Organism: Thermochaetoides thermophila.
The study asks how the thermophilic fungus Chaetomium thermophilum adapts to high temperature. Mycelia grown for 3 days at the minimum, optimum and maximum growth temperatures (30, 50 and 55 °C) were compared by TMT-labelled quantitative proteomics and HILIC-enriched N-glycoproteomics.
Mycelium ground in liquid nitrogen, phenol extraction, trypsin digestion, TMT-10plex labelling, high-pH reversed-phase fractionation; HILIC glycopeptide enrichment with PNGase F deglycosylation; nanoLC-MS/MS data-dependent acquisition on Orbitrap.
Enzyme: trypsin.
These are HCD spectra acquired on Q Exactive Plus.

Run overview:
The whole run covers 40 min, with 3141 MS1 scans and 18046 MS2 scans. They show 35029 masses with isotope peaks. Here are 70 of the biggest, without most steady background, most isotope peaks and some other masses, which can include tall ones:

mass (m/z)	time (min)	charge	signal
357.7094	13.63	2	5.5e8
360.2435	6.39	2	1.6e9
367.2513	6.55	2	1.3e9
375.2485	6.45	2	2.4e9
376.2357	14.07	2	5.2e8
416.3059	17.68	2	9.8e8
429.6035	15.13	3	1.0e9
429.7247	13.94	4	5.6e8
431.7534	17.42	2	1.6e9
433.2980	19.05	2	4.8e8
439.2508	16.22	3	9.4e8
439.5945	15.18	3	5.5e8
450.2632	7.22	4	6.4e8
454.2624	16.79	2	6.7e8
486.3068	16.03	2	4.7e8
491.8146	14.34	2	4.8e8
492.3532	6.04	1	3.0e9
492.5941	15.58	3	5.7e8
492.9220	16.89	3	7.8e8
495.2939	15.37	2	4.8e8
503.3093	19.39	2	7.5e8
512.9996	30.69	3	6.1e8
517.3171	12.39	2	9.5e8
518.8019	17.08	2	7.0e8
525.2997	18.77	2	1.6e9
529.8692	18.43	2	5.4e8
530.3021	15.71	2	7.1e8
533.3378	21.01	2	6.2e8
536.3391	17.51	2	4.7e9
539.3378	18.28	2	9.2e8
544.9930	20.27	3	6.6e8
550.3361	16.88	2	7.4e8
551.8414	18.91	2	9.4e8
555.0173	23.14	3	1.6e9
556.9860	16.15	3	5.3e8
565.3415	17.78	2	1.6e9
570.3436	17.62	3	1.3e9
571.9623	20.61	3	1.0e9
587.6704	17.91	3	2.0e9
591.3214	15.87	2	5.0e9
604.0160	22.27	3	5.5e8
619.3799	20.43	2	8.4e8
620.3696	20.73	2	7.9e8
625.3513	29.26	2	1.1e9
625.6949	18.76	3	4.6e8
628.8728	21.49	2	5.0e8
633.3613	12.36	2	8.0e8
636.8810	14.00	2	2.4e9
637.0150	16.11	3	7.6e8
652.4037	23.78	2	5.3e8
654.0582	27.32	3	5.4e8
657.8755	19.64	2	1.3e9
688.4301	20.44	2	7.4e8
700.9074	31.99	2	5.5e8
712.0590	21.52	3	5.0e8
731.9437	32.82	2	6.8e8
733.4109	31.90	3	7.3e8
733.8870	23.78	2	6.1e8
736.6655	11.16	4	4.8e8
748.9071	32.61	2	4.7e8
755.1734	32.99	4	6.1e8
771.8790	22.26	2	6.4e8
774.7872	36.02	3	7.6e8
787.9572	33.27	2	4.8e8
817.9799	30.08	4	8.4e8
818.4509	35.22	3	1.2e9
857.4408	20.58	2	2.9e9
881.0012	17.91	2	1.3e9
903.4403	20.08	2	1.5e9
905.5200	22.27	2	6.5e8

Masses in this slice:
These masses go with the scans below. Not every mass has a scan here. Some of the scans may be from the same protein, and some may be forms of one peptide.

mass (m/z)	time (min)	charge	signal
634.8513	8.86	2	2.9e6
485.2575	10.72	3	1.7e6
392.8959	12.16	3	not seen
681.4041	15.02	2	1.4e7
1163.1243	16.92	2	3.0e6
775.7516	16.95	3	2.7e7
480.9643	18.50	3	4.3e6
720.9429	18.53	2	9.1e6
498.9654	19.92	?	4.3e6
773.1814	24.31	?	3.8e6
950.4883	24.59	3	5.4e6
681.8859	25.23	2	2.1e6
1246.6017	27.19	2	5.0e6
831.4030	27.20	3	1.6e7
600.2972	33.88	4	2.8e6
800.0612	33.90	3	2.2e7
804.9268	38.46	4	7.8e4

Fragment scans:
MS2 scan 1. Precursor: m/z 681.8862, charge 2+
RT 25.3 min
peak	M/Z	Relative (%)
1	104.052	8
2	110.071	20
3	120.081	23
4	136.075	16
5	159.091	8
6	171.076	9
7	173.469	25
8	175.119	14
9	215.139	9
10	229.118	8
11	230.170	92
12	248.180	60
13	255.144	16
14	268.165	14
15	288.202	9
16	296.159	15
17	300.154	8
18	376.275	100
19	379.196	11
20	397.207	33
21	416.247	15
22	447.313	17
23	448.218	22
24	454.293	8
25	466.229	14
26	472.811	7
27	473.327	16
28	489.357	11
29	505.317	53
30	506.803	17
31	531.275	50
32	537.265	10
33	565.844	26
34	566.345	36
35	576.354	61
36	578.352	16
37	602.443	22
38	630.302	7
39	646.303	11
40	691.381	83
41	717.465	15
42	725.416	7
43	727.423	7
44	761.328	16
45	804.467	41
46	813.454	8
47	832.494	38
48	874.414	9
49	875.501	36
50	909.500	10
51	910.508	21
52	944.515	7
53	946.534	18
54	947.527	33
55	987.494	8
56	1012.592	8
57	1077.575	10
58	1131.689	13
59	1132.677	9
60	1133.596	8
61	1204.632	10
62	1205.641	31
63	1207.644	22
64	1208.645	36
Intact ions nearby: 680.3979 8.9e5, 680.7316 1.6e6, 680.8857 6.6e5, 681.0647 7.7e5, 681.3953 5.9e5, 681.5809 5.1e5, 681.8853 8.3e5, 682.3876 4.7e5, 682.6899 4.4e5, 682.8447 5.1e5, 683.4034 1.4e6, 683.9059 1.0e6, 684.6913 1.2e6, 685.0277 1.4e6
Leading candidate: [+229.1629]-WN[+0.9840]DDIIK[+229.1629]
Match confidence: 99%
Peak annotations: y(1) at 376.275, tag ion at 230.170, b(2) at 531.275, y(5) at 832.494, y(6) at 947.527, y(3) at 602.443, b(4) at 761.328, y(4) at 717.465, b(1) at 416.247, b(3) at 646.303, y(2) at 489.357, b(5) at 874.414, immonium W at 159.091, b(6) at 987.494

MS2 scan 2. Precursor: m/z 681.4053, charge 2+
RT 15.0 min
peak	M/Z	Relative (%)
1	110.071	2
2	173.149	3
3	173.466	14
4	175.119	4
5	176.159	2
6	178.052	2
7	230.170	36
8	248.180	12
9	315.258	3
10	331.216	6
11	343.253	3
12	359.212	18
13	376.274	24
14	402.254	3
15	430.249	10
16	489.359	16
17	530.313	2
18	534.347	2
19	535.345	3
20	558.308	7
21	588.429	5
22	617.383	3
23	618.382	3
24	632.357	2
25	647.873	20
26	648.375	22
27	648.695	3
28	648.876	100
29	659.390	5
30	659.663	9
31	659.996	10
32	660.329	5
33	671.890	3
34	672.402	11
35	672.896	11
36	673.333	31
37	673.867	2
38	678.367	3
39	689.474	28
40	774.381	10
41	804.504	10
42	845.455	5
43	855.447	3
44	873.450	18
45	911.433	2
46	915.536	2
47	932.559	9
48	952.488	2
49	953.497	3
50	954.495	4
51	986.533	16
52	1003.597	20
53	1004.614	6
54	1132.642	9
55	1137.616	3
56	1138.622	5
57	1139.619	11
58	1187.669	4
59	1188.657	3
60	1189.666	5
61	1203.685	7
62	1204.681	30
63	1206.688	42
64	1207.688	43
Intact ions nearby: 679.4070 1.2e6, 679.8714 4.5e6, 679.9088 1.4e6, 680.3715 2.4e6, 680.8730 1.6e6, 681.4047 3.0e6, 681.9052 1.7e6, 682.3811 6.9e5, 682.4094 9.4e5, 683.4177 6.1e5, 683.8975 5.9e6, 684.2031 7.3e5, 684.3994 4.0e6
Leading candidate: [+229.1629]-EAQDTVLK[+229.1629]
Match confidence: 99%
Peak annotations: tag ion at 230.170, b(4) at 673.333, y(4) at 689.474, y(1) at 376.274, y(7) at 1003.597, b(1) at 359.212, b(6) at 873.450, b(7) at 986.533, y(2) at 489.359, parent-NH3++ at 672.896, parent-H2O++ at 672.402, y(5) at 804.504, b(2) at 430.249, b(5) at 774.381, y(6) at 932.559, b(3) at 558.308, a(1) at 331.216, y(3) at 588.429, a(6) at 845.455, a(2) at 402.254, b(6)-H2O at 855.447, a(3) at 530.313, y(6)-NH3 at 915.536

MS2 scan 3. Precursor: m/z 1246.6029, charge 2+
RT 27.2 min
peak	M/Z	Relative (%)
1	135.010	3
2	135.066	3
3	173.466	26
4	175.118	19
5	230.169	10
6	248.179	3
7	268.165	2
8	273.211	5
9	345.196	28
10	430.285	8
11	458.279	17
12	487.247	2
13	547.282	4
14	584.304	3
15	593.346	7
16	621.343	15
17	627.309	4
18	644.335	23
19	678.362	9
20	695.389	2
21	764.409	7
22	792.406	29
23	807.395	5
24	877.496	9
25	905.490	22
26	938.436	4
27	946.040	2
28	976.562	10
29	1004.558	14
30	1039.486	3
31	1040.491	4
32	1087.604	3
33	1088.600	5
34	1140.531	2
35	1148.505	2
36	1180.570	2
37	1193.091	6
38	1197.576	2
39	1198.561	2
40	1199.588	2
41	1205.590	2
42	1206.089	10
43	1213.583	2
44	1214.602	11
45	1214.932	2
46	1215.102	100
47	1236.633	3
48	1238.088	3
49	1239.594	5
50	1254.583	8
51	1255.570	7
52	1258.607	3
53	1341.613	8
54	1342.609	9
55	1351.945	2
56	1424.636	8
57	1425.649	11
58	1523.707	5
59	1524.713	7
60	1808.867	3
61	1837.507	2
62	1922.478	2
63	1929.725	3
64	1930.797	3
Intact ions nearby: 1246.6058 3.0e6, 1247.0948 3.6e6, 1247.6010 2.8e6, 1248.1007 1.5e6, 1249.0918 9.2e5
Leading candidate: [+229.1629]-DLYGNIVM[+15.9949]SGGTTMYPGLSDR
Match confidence: 99%
Peak annotations: b(5) at 792.406, b(1) at 345.196, y(6) at 644.335, b(6) at 905.490, y(1) at 175.118, b(2) at 458.279, b(3) at 621.343, b(7) at 1004.558, parent-CH4SO++ at 1214.602, y(14)-CH4SO isotope at 1425.649, tag ion at 230.169, a(7) at 976.562, b(4) at 678.362, y(13) isotope at 1342.609, a(6) at 877.496, y(14)-CH4SO at 1424.636, y(13) at 1341.613, a(2) at 430.285, y(12) at 1254.583, y(15)-CH4SO isotope at 1524.713, a(3) at 593.346, a(5) at 764.409, y(7) at 807.395, y(15)-CH4SO at 1523.707, y(8) at 938.436, y(9) isotope at 1040.491, y(6)-NH3 at 627.309, y(5) at 547.282, y(9) at 1039.486, parent-NH3++ at 1238.088, y(10) at 1140.531, internal-PGL at 268.165

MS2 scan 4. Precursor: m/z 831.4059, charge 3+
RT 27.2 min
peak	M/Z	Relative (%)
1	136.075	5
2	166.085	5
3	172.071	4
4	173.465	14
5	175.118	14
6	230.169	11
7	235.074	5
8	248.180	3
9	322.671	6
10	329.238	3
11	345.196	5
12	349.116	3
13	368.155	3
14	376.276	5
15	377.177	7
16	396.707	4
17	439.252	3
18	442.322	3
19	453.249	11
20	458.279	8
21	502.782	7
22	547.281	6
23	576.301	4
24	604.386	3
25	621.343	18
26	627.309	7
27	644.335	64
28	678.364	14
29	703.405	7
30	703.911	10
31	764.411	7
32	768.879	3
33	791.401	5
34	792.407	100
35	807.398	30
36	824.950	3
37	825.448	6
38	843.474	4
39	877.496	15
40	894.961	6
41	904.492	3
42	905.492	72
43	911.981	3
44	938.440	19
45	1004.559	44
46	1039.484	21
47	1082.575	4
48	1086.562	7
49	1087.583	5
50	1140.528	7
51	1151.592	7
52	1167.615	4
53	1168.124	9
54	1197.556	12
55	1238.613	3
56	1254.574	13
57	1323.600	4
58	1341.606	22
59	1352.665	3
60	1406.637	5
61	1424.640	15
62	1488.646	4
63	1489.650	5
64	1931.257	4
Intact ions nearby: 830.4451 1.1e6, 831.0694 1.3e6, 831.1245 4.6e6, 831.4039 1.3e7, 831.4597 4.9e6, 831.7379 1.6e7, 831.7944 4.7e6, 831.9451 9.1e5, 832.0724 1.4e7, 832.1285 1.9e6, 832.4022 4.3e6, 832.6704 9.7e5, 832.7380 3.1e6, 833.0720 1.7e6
The same neutral mass as scan 3, at another charge and at about the same time. The peaks in common include that scan's y(5), y(6), y(7), y(8), y(9), y(10), y(12) and y(13).
Leading candidate: [+229.1629]-DLYGNIVM[+15.9949]SGGTTMYPGLSDR
Match confidence: 99%
Peak annotations: b(5) at 792.407, b(6) at 905.492, y(6) at 644.335, b(7) at 1004.559, y(7) at 807.398, y(13) at 1341.606, y(9) at 1039.484, y(8) at 938.440, b(3) at 621.343, y(14)-CH4SO at 1424.640, a(6) at 877.496, b(4) at 678.364, y(1) at 175.118, y(12) at 1254.574, y(11) at 1197.556, tag ion at 230.169, b(2) at 458.279, y(3) at 377.177, y(6)-NH3 at 627.309, a(5) at 764.411, b(8) at 1151.592, y(10) at 1140.528, y(5) at 547.281, y(6)++ at 322.671, internal-M[+15.9949]S at 235.074, immonium Y at 136.075, y(14) isotope at 1489.650, b(1) at 345.196, y(13)-H2O at 1323.600, internal-GN at 172.071, y(14) at 1488.646, internal-M[+15.9949]SGG at 349.116, b(11) at 1352.665

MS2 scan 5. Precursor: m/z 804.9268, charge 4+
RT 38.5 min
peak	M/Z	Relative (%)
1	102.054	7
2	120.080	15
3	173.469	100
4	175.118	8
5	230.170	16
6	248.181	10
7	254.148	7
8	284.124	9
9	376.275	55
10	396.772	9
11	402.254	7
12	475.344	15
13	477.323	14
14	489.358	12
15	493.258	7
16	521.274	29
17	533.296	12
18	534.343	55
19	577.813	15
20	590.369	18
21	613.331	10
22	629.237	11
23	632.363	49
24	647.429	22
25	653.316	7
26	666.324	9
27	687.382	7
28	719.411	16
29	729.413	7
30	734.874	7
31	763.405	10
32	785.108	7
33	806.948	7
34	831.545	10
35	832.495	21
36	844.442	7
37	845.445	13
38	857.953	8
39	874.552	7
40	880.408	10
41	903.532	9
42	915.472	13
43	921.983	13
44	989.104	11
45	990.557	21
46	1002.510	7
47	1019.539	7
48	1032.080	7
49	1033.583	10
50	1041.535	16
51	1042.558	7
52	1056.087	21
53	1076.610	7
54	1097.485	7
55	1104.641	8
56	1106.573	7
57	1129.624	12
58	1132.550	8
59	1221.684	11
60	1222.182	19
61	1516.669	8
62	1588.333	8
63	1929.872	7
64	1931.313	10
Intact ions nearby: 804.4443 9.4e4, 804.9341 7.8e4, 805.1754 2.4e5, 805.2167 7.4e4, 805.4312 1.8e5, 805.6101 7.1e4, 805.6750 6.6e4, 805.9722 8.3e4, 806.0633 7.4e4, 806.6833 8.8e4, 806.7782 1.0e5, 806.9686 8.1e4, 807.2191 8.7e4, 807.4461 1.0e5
Leading candidate: [+229.1629]-TAMVPDASEEAVDVAEVGLLSALEDVK[+229.1629]
Match confidence: 99%
Peak annotations: y(1) at 376.275, b(4) at 632.363, y(5) at 832.495, y(7) at 990.557, y(3) at 590.369, y(4) at 719.411, tag ion at 230.170, y(2) at 475.344, b(7) at 915.472, b(3) at 533.296, internal-PDASEE at 629.237, y(6) at 903.532, internal-PDA at 284.124, b(6) at 844.442, immonium E at 102.054, b(8) at 1002.510, b(2) at 402.254, b(5) at 729.413

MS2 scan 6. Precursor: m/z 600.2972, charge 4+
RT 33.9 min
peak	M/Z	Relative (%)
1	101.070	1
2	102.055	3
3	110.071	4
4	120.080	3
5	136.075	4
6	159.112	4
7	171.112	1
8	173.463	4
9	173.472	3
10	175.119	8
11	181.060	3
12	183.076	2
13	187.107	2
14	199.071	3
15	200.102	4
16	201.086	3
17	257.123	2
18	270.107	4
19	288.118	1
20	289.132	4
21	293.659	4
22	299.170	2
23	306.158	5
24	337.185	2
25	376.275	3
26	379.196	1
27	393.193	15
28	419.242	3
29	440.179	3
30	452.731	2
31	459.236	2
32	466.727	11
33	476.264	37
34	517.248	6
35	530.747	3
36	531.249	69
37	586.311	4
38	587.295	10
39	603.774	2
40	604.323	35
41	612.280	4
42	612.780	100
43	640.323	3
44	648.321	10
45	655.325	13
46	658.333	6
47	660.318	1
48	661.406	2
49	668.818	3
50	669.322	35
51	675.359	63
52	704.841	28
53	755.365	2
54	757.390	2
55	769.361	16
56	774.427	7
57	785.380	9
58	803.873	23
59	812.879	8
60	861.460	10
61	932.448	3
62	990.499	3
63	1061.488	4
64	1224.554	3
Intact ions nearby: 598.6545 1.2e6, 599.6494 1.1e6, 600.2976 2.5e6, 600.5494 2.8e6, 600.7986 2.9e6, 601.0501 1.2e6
Leading candidate: [+229.1629]-GETMHFEYIAESVAQGLMR
Match confidence: 99%
Peak annotations: b(8)++ at 612.780, b(7)++ at 531.249, y(6) at 675.359, y(4) at 476.264, b(9)++ at 669.322, y(5) at 604.323, b(10)++ at 704.841, b(12)-H2O++ at 803.873, b(11)++ at 769.361, b(5)++ at 393.193, b(6)++ at 466.727, y(8) at 861.460, y(5)-NH3 at 587.295, b(4) at 648.321, b(5) at 785.380, b(12)++ at 812.879, y(1) at 175.119, y(7) at 774.427, y(6)-NH3 at 658.333, y(2) at 306.158, internal-AES-H2O at 270.107, immonium Y at 136.075, y(2)-NH3 at 289.132, b(7) at 1061.488, internal-SV-CO at 159.112, internal-AQ at 200.102, immonium H at 110.071, b(6) at 932.448, y(3) at 419.242, immonium E at 102.055, y(9) at 990.499, b(8) at 1224.554, immonium F at 120.080, internal-FEY at 440.179, internal-AE at 201.086, internal-SV at 187.107, internal-AE-H2O at 183.076, internal-AQG at 257.123, y(4)-NH3 at 459.236, b(8)-H2O++ at 603.774, internal-VAQ at 299.170, b(9)-H2O++ at 660.318, internal-VA at 171.112, internal-AES at 288.118, immonium Q at 101.070

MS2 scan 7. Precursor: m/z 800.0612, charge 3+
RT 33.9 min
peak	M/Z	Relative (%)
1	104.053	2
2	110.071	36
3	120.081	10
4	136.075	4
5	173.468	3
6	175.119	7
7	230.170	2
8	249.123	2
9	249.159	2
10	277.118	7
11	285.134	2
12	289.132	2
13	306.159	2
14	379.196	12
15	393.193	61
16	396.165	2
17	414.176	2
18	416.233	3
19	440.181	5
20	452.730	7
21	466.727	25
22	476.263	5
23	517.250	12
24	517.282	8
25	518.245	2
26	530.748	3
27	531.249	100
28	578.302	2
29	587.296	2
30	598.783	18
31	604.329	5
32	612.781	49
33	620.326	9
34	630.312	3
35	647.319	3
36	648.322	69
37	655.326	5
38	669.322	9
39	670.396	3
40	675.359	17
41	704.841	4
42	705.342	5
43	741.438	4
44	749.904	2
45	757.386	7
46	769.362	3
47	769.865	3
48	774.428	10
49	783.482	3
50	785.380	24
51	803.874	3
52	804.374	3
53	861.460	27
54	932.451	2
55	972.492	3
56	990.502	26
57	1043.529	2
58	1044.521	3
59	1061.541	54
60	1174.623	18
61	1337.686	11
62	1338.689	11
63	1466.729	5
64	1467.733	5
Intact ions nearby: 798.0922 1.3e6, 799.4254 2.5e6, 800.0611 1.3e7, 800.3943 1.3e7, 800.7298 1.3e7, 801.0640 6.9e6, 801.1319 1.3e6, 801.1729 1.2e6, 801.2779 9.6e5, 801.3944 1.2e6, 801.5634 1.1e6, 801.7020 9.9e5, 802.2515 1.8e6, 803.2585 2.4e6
Same neutral mass as scan 6, at another charge and at about the same time. The peaks in common include that scan's b(11)++, y(1), y(2), y(4), y(6), y(7), y(8) and y(9).
Leading candidate: [+229.1629]-GETMHFEYIAESVAQGLMR
Match confidence: 99%
Peak annotations: b(7)++ at 531.249, b(4) at 648.322, b(5)++ at 393.193, y(10) at 1061.541, b(8)++ at 612.781, immonium H at 110.071, y(8) at 861.460, y(9) at 990.502, b(6)++ at 466.727, b(5) at 785.380, y(11) at 1174.623, y(6) at 675.359, y(12) isotope at 1338.689, y(12) at 1337.686, immonium F at 120.081, y(7) at 774.428, a(4) at 620.326, b(9)++ at 669.322, b(3) at 517.282, y(1) at 175.119, internal-FE at 277.118, a(5) at 757.386, y(4) at 476.263, y(13) isotope at 1467.733, y(13) at 1466.729, internal-FEY at 440.181, b(10)++ isotope at 705.342, b(10)++ at 704.841, immonium Y at 136.075, b(12)-H2O++ isotope at 804.374, b(2) at 416.233, b(11)++ isotope at 769.865, b(12)-H2O++ at 803.874, y(10)-NH3 at 1044.521, y(9)-H2O at 972.492, b(4)-H2O at 630.312, b(11)++ at 769.362, b(6) at 932.451, tag ion at 230.170, y(5)-NH3 at 587.296, y(10)-H2O at 1043.529, internal-HF at 285.134, y(2) at 306.159, internal-FE-CO at 249.123, internal-HFE at 414.176, y(2)-NH3 at 289.132, immonium M at 104.053, internal-HFE-H2O at 396.165

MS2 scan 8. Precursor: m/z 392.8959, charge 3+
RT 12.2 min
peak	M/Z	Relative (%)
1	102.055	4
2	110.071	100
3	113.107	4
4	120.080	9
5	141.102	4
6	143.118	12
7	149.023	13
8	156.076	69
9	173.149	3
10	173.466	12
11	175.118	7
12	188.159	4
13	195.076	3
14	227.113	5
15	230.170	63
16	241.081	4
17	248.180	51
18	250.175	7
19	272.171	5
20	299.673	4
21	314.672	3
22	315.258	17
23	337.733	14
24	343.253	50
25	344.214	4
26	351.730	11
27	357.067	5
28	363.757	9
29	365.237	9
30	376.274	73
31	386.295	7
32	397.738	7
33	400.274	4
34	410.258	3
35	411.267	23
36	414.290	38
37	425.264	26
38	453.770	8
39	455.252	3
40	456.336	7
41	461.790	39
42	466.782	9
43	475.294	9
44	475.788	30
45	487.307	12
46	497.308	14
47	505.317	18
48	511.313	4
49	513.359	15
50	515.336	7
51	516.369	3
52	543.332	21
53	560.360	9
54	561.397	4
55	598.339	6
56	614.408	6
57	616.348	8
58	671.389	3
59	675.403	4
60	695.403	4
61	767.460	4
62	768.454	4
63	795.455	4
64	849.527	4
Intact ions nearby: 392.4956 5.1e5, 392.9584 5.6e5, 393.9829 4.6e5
Leading candidate: unassigned

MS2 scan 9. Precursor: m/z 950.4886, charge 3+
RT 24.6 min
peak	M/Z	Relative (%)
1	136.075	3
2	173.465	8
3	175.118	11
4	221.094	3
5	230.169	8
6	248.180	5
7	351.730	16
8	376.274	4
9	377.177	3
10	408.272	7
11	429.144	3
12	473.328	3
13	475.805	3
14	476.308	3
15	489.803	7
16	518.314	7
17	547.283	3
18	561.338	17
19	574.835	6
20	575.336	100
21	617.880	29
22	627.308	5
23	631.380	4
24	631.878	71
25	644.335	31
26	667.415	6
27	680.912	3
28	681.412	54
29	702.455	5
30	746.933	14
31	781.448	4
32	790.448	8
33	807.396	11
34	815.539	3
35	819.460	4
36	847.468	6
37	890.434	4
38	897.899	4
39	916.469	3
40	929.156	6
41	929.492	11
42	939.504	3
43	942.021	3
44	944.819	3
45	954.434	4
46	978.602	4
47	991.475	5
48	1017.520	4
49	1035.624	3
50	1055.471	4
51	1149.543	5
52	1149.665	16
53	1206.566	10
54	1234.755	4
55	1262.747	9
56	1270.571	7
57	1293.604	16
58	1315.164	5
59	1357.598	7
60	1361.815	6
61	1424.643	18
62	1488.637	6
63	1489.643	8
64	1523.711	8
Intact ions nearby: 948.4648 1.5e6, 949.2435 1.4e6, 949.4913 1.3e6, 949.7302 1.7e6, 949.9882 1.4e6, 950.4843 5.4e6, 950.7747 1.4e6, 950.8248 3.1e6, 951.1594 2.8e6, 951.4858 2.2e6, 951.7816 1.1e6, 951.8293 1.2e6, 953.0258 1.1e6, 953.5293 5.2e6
Against scan 4, this peptide measures about 357.25 Da heavier. Recurring here: scan 4's y(1), y(3), y(5), y(6), y(7) and y(14). Moved by the same mass: scan 4's b(1) to 702.455 (b(2) here), b(2) to 815.539 (b(3) here), b(3) to 978.602 (b(4) here), b(4) to 1035.624 (b(5) here), b(5) to 1149.665 (b(6) here).
Leading candidate: [+229.1629]-K[+229.1629]DLYGNIVMSGGTTM[+15.9949]YPGLSDR
Match confidence: 99%
Peak annotations: b(6)++ at 575.336, b(7)++ at 631.878, b(8)++ at 681.412, y(6) at 644.335, y(14)-CH4SO at 1424.643, b(2)++ at 351.730, b(6) at 1149.665, y(13)-CH4SO at 1293.604, b(9)++ at 746.933, parent-CH4SO+++ isotope at 929.492, y(1) at 175.118, y(7) at 807.396, y(12)-CH4SO at 1206.566, b(7) at 1262.747, tag ion at 230.169, y(15)-CH4SO at 1523.711, b(10)++ at 790.448, y(14) isotope at 1489.643, y(13) at 1357.598, b(3)++ at 408.272, b(5)++ at 518.314, b(4)++ at 489.803, y(12) at 1270.571, b(8) at 1361.815, b(12)++ at 847.468, y(14) at 1488.637, parent-CH4SO+++ at 929.156, b(2) at 702.455, y(9)-CH4SO at 991.475, y(11)-CH4SO at 1149.543, y(6)-NH3 at 627.308, a(7) at 1234.755, y(8)-CH4SO at 890.434, y(8) at 954.434, b(10)-H2O++ at 781.448, y(9) at 1055.471, b(4) at 978.602, b(14)-H2O++ at 939.504, b(3) at 815.539, parent-NH3+++ at 944.819, y(5) at 547.283, y(3) at 377.177, b(5) at 1035.624, immonium Y at 136.075

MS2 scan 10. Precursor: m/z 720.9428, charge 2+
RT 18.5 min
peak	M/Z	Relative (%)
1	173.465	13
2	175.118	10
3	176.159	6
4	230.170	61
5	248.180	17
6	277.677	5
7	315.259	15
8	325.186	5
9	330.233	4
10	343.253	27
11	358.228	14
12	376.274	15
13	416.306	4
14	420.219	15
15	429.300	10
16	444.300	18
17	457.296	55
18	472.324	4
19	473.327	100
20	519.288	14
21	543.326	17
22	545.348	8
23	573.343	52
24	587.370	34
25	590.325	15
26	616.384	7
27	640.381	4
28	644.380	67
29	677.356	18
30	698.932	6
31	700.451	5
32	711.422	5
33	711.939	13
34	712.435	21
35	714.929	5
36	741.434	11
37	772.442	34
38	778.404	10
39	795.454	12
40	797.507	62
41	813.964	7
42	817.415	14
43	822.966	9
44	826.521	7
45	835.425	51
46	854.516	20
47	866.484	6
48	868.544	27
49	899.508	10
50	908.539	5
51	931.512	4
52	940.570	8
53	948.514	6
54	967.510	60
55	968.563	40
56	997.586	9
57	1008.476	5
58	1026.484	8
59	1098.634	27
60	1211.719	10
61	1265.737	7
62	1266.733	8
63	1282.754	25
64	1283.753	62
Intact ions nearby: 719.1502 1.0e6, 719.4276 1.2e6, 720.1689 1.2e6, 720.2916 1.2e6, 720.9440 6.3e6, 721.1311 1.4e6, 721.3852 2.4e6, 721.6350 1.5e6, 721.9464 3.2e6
Leading candidate: [+229.1629]-LTEAPINPK[+229.1629]
Match confidence: 99%
Peak annotations: y(2) at 473.327, b(4) at 644.380, y(5) at 797.507, tag ion at 230.170, b(3) at 573.343, b(7) at 968.563, y(3) at 587.370, y(6) at 868.544, y(8) at 1098.634, b(1) at 343.253, parent-NH3++ at 712.435, b(6) at 854.516, b(2) at 444.300, a(1) at 315.259, y(1) at 376.274, parent-H2O++ at 711.939, b(5) at 741.434, y(7) at 997.586, a(7) at 940.570, a(3) at 545.348, a(6) at 826.521, a(4) at 616.384, internal-PIN at 325.186, y(4) at 700.451, a(2) at 416.306

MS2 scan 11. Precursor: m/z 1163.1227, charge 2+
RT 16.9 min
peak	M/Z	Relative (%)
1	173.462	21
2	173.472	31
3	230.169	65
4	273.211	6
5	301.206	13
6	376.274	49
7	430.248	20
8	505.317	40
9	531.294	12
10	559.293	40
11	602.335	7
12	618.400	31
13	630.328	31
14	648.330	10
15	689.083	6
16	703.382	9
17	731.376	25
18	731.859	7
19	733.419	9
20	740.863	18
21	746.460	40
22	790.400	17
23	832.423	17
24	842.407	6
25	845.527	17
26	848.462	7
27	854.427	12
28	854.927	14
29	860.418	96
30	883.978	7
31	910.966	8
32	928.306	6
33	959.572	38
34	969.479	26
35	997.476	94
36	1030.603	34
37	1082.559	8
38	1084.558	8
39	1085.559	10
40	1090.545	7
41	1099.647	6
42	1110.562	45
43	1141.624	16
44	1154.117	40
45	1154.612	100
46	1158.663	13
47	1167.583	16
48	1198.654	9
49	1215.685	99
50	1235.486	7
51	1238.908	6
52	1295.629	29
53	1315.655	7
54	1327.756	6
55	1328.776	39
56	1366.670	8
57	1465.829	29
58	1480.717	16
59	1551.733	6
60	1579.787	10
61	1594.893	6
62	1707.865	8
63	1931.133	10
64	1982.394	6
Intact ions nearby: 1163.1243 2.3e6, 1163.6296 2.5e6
Leading candidate: [+229.1629]-AEEATEHLGQANVQIEK[+229.1629]
Match confidence: 99%
Peak annotations: parent-NH3++ at 1154.612, y(9) at 1215.685, b(6) at 860.418, b(7) at 997.476, tag ion at 230.169, y(1) at 376.274, b(8) at 1110.562, y(4) at 746.460, parent-H2O++ at 1154.117, y(2) at 505.317, b(3) at 559.293, y(10) at 1328.776, y(6) at 959.572, y(7) at 1030.603, y(3) at 618.400, b(4) at 630.328, y(11) at 1465.829, b(10) at 1295.629, a(7) at 969.479, b(5) at 731.376, b(2) at 430.248, b(12)++ at 740.863, a(6) at 832.423, y(5) at 845.527, b(13)++ at 790.400, b(12) at 1480.717, b(9) at 1167.583, b(14)++ isotope at 854.927, b(1) at 301.206, y(8) at 1158.663, b(14)++ at 854.427, a(3) at 531.294, b(13) at 1579.787, b(10)++ at 648.330, y(11)++ at 733.419, y(9)-NH3 at 1198.654, a(5) at 703.382, b(11) at 1366.670, b(15)++ at 910.966, a(8) at 1082.559, y(13)++ at 848.462, y(14)++ at 883.978, a(4) at 602.335, b(12)-H2O++ at 731.859, a(1) at 273.211, b(6)-H2O at 842.407

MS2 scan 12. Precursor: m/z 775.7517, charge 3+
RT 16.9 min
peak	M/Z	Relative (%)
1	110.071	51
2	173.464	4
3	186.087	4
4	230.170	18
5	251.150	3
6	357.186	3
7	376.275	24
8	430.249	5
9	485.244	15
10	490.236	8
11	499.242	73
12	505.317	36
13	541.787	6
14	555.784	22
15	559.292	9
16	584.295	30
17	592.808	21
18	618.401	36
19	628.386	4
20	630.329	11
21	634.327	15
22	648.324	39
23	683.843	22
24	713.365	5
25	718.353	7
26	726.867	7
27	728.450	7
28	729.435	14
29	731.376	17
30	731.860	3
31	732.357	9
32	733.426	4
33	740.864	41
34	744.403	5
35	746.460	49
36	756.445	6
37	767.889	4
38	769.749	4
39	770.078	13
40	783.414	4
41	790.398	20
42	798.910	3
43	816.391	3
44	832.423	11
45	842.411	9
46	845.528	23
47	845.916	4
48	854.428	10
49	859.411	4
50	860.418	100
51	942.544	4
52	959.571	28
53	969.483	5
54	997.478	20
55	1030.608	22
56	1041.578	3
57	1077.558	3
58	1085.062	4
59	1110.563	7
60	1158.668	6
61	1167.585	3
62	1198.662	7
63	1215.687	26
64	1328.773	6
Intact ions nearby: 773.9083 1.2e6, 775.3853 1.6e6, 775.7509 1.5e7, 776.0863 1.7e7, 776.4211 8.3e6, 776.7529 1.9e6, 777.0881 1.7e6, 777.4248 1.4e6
The same neutral mass as scan 11, at another charge and at about the same time. Shared peaks include that scan's y(3), y(4), y(5), y(6), y(7), y(8), y(9) and y(10).
Leading candidate: [+229.1629]-AEEATEHLGQANVQIEK[+229.1629]
Match confidence: 99%
Peak annotations: b(6) at 860.418, b(7)++ at 499.242, immonium H at 110.071, y(4) at 746.460, b(12)++ at 740.864, b(10)++ at 648.324, y(3) at 618.401, y(2) at 505.317, b(9)++ at 584.295, y(6) at 959.571, y(9) at 1215.687, y(1) at 376.275, y(5) at 845.528, b(11)++ at 683.843, b(8)++ at 555.784, y(7) at 1030.608, b(7) at 997.478, b(13)++ at 790.398, tag ion at 230.170, b(5) at 731.376, y(4)-NH3 at 729.435, parent-NH3+++ at 770.078, a(6) at 832.423, b(4) at 630.329, b(14)++ at 854.428, b(3) at 559.292, b(6)-H2O at 842.411, b(12)-NH3++ at 732.357, b(7)-H2O++ at 490.236, y(4)-H2O at 728.450, y(9)-NH3 at 1198.662, b(8) at 1110.563, y(10) at 1328.773, y(8) at 1158.668, b(5)-H2O at 713.365, a(7) at 969.483, b(2) at 430.249, y(6)-NH3 at 942.544, b(14)-NH3++ at 845.916, internal-GQ at 186.087, parent-H2O+++ at 769.749, b(9) at 1167.585, internal-HL at 251.150, b(12)-H2O++ at 731.860

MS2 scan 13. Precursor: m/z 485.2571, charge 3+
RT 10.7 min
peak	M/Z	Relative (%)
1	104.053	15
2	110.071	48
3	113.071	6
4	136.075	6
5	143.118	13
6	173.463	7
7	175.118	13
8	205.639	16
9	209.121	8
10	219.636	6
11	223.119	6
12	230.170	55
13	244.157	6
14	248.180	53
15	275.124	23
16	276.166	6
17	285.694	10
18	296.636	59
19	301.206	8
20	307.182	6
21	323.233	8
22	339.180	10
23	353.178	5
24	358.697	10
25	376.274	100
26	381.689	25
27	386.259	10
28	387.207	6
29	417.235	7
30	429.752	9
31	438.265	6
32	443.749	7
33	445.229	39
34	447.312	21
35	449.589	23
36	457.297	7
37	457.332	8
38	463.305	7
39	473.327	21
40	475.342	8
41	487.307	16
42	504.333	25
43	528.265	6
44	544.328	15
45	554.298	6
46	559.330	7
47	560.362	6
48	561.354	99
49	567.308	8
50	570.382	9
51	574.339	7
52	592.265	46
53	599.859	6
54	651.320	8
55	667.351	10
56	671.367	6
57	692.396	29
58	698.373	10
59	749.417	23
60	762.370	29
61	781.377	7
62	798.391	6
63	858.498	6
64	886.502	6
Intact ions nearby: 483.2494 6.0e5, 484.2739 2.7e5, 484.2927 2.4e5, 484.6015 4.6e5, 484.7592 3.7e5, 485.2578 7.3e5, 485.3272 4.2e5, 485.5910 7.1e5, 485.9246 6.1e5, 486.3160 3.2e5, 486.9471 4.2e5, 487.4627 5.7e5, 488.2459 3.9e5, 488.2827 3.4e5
Leading candidate: HHGIM[+15.9949]IGMGQK[+229.1629]
Match confidence: 99%
Peak annotations: y(1) at 376.274, y(3) at 561.354, b(5)++ at 296.636, tag ion at 230.170, immonium H at 110.071, b(5) at 592.265, b(4) at 445.229, y(4) at 692.396, b(7) at 762.370, y(2) at 504.333, b(7)++ at 381.689, b(2) at 275.124, y(5) at 749.417, y(2)-NH3 at 487.307, y(3)-NH3 at 544.328, immonium M at 104.053, b(7)-CH4SO at 698.373, a(4) at 417.235, b(4)++ at 223.119, y(2)-NH3++ at 244.157, b(5)-CH4SO at 528.265, b(6)++ at 353.178

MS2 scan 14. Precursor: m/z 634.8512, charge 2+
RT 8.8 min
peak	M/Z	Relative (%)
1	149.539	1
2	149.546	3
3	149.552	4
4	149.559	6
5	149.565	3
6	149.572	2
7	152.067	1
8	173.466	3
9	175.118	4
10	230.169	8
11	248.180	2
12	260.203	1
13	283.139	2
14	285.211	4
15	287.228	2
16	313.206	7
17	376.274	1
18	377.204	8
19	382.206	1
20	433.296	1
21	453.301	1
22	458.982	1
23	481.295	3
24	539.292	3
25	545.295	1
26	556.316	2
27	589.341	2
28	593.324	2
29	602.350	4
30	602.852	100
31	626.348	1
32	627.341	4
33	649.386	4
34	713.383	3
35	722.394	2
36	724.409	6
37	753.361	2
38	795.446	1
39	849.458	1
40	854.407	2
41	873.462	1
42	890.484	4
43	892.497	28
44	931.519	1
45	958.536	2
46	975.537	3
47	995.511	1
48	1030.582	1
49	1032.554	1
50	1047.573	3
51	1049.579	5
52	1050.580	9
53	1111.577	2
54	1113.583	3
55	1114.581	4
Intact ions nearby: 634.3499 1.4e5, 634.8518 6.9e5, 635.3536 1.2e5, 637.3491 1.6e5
Leading candidate: [+229.1629]-M[+15.9949]PAPAPGQVR
Match confidence: 99%
Peak annotations: parent-CH4SO++ at 602.852, y(9) at 892.497, b(1) at 377.204, tag ion at 230.169, y(7) at 724.409, b(5)-CH4SO at 649.386, y(1) at 175.118, b(5) at 713.383, y(5)-NH3 at 539.292, b(3)-CH4SO at 481.295, y(5) at 556.316, internal-PGQ at 283.139, internal-PGQV at 382.206, b(8)-CH4SO at 931.519, y(8) at 795.446, b(9)-CH4SO at 1030.582, b(8) at 995.511, b(3) at 545.295

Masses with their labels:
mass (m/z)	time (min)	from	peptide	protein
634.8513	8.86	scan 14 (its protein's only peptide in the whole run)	[+229.1629]-M[+15.9949]PAPAPGQVR	non-specific serine/threonine protein kinase (G0SDV7) (rests on one peptide)
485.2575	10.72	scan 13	HHGIM[+15.9949]IGMGQK[+229.1629]	Actin (G0SE15)
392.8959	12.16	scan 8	unassigned	-
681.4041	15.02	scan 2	[+229.1629]-EAQDTVLK[+229.1629]	U4/U6 snRNA-associated-splicing factor PRP24 (G0S9S9)
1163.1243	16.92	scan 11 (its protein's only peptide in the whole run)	[+229.1629]-AEEATEHLGQANVQIEK[+229.1629]	t-SNARE coiled-coil homology domain-containing protein (G0SE89) (rests on one peptide)
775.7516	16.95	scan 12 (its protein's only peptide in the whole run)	[+229.1629]-AEEATEHLGQANVQIEK[+229.1629]	t-SNARE coiled-coil homology domain-containing protein (G0SE89) (rests on one peptide)
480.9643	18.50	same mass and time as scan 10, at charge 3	[+229.1629]-LTEAPINPK[+229.1629]	Actin (G0SE15)
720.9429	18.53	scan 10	[+229.1629]-LTEAPINPK[+229.1629]	Actin (G0SE15)
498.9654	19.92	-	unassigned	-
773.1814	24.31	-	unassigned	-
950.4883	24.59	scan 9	[+229.1629]-K[+229.1629]DLYGNIVMSGGTTM[+15.9949]YPGLSDR	Actin (G0SE15)
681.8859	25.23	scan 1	[+229.1629]-WN[+0.9840]DDIIK[+229.1629]	6,7-dimethyl-8-ribityllumazine synthase (G0S0J2)
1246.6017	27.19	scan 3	[+229.1629]-DLYGNIVM[+15.9949]SGGTTMYPGLSDR	Actin (G0SE15)
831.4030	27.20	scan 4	[+229.1629]-DLYGNIVM[+15.9949]SGGTTMYPGLSDR	Actin (G0SE15)
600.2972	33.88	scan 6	[+229.1629]-GETMHFEYIAESVAQGLMR	6,7-dimethyl-8-ribityllumazine synthase (G0S0J2)
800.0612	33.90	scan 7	[+229.1629]-GETMHFEYIAESVAQGLMR	6,7-dimethyl-8-ribityllumazine synthase (G0S0J2)
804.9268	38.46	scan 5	[+229.1629]-TAMVPDASEEAVDVAEVGLLSALEDVK[+229.1629]	U4/U6 snRNA-associated-splicing factor PRP24 (G0S9S9)

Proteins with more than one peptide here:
- Scans 1, 6 and 7: 2 peptides of 6,7-dimethyl-8-ribityllumazine synthase (CTHT_0010210, G0S0J2, Chaetomium thermophilum). These scans cover residues 25-31 and 126-144 of its 206 residues.
- Scans 2 and 5: 2 peptides of U4/U6 snRNA-associated-splicing factor PRP24 (CTHT_0047040, G0S9S9, Chaetomium thermophilum). These scans cover residues 356-382 and 512-519 of its 1069 residues.
- Scans 3, 4, 9, 10 and 13: 4 peptides of Actin (CTHT_0062070, G0SE15, Chaetomium thermophilum). These scans cover residues 40-50, 105-113 and 291-312 of its 375 residues.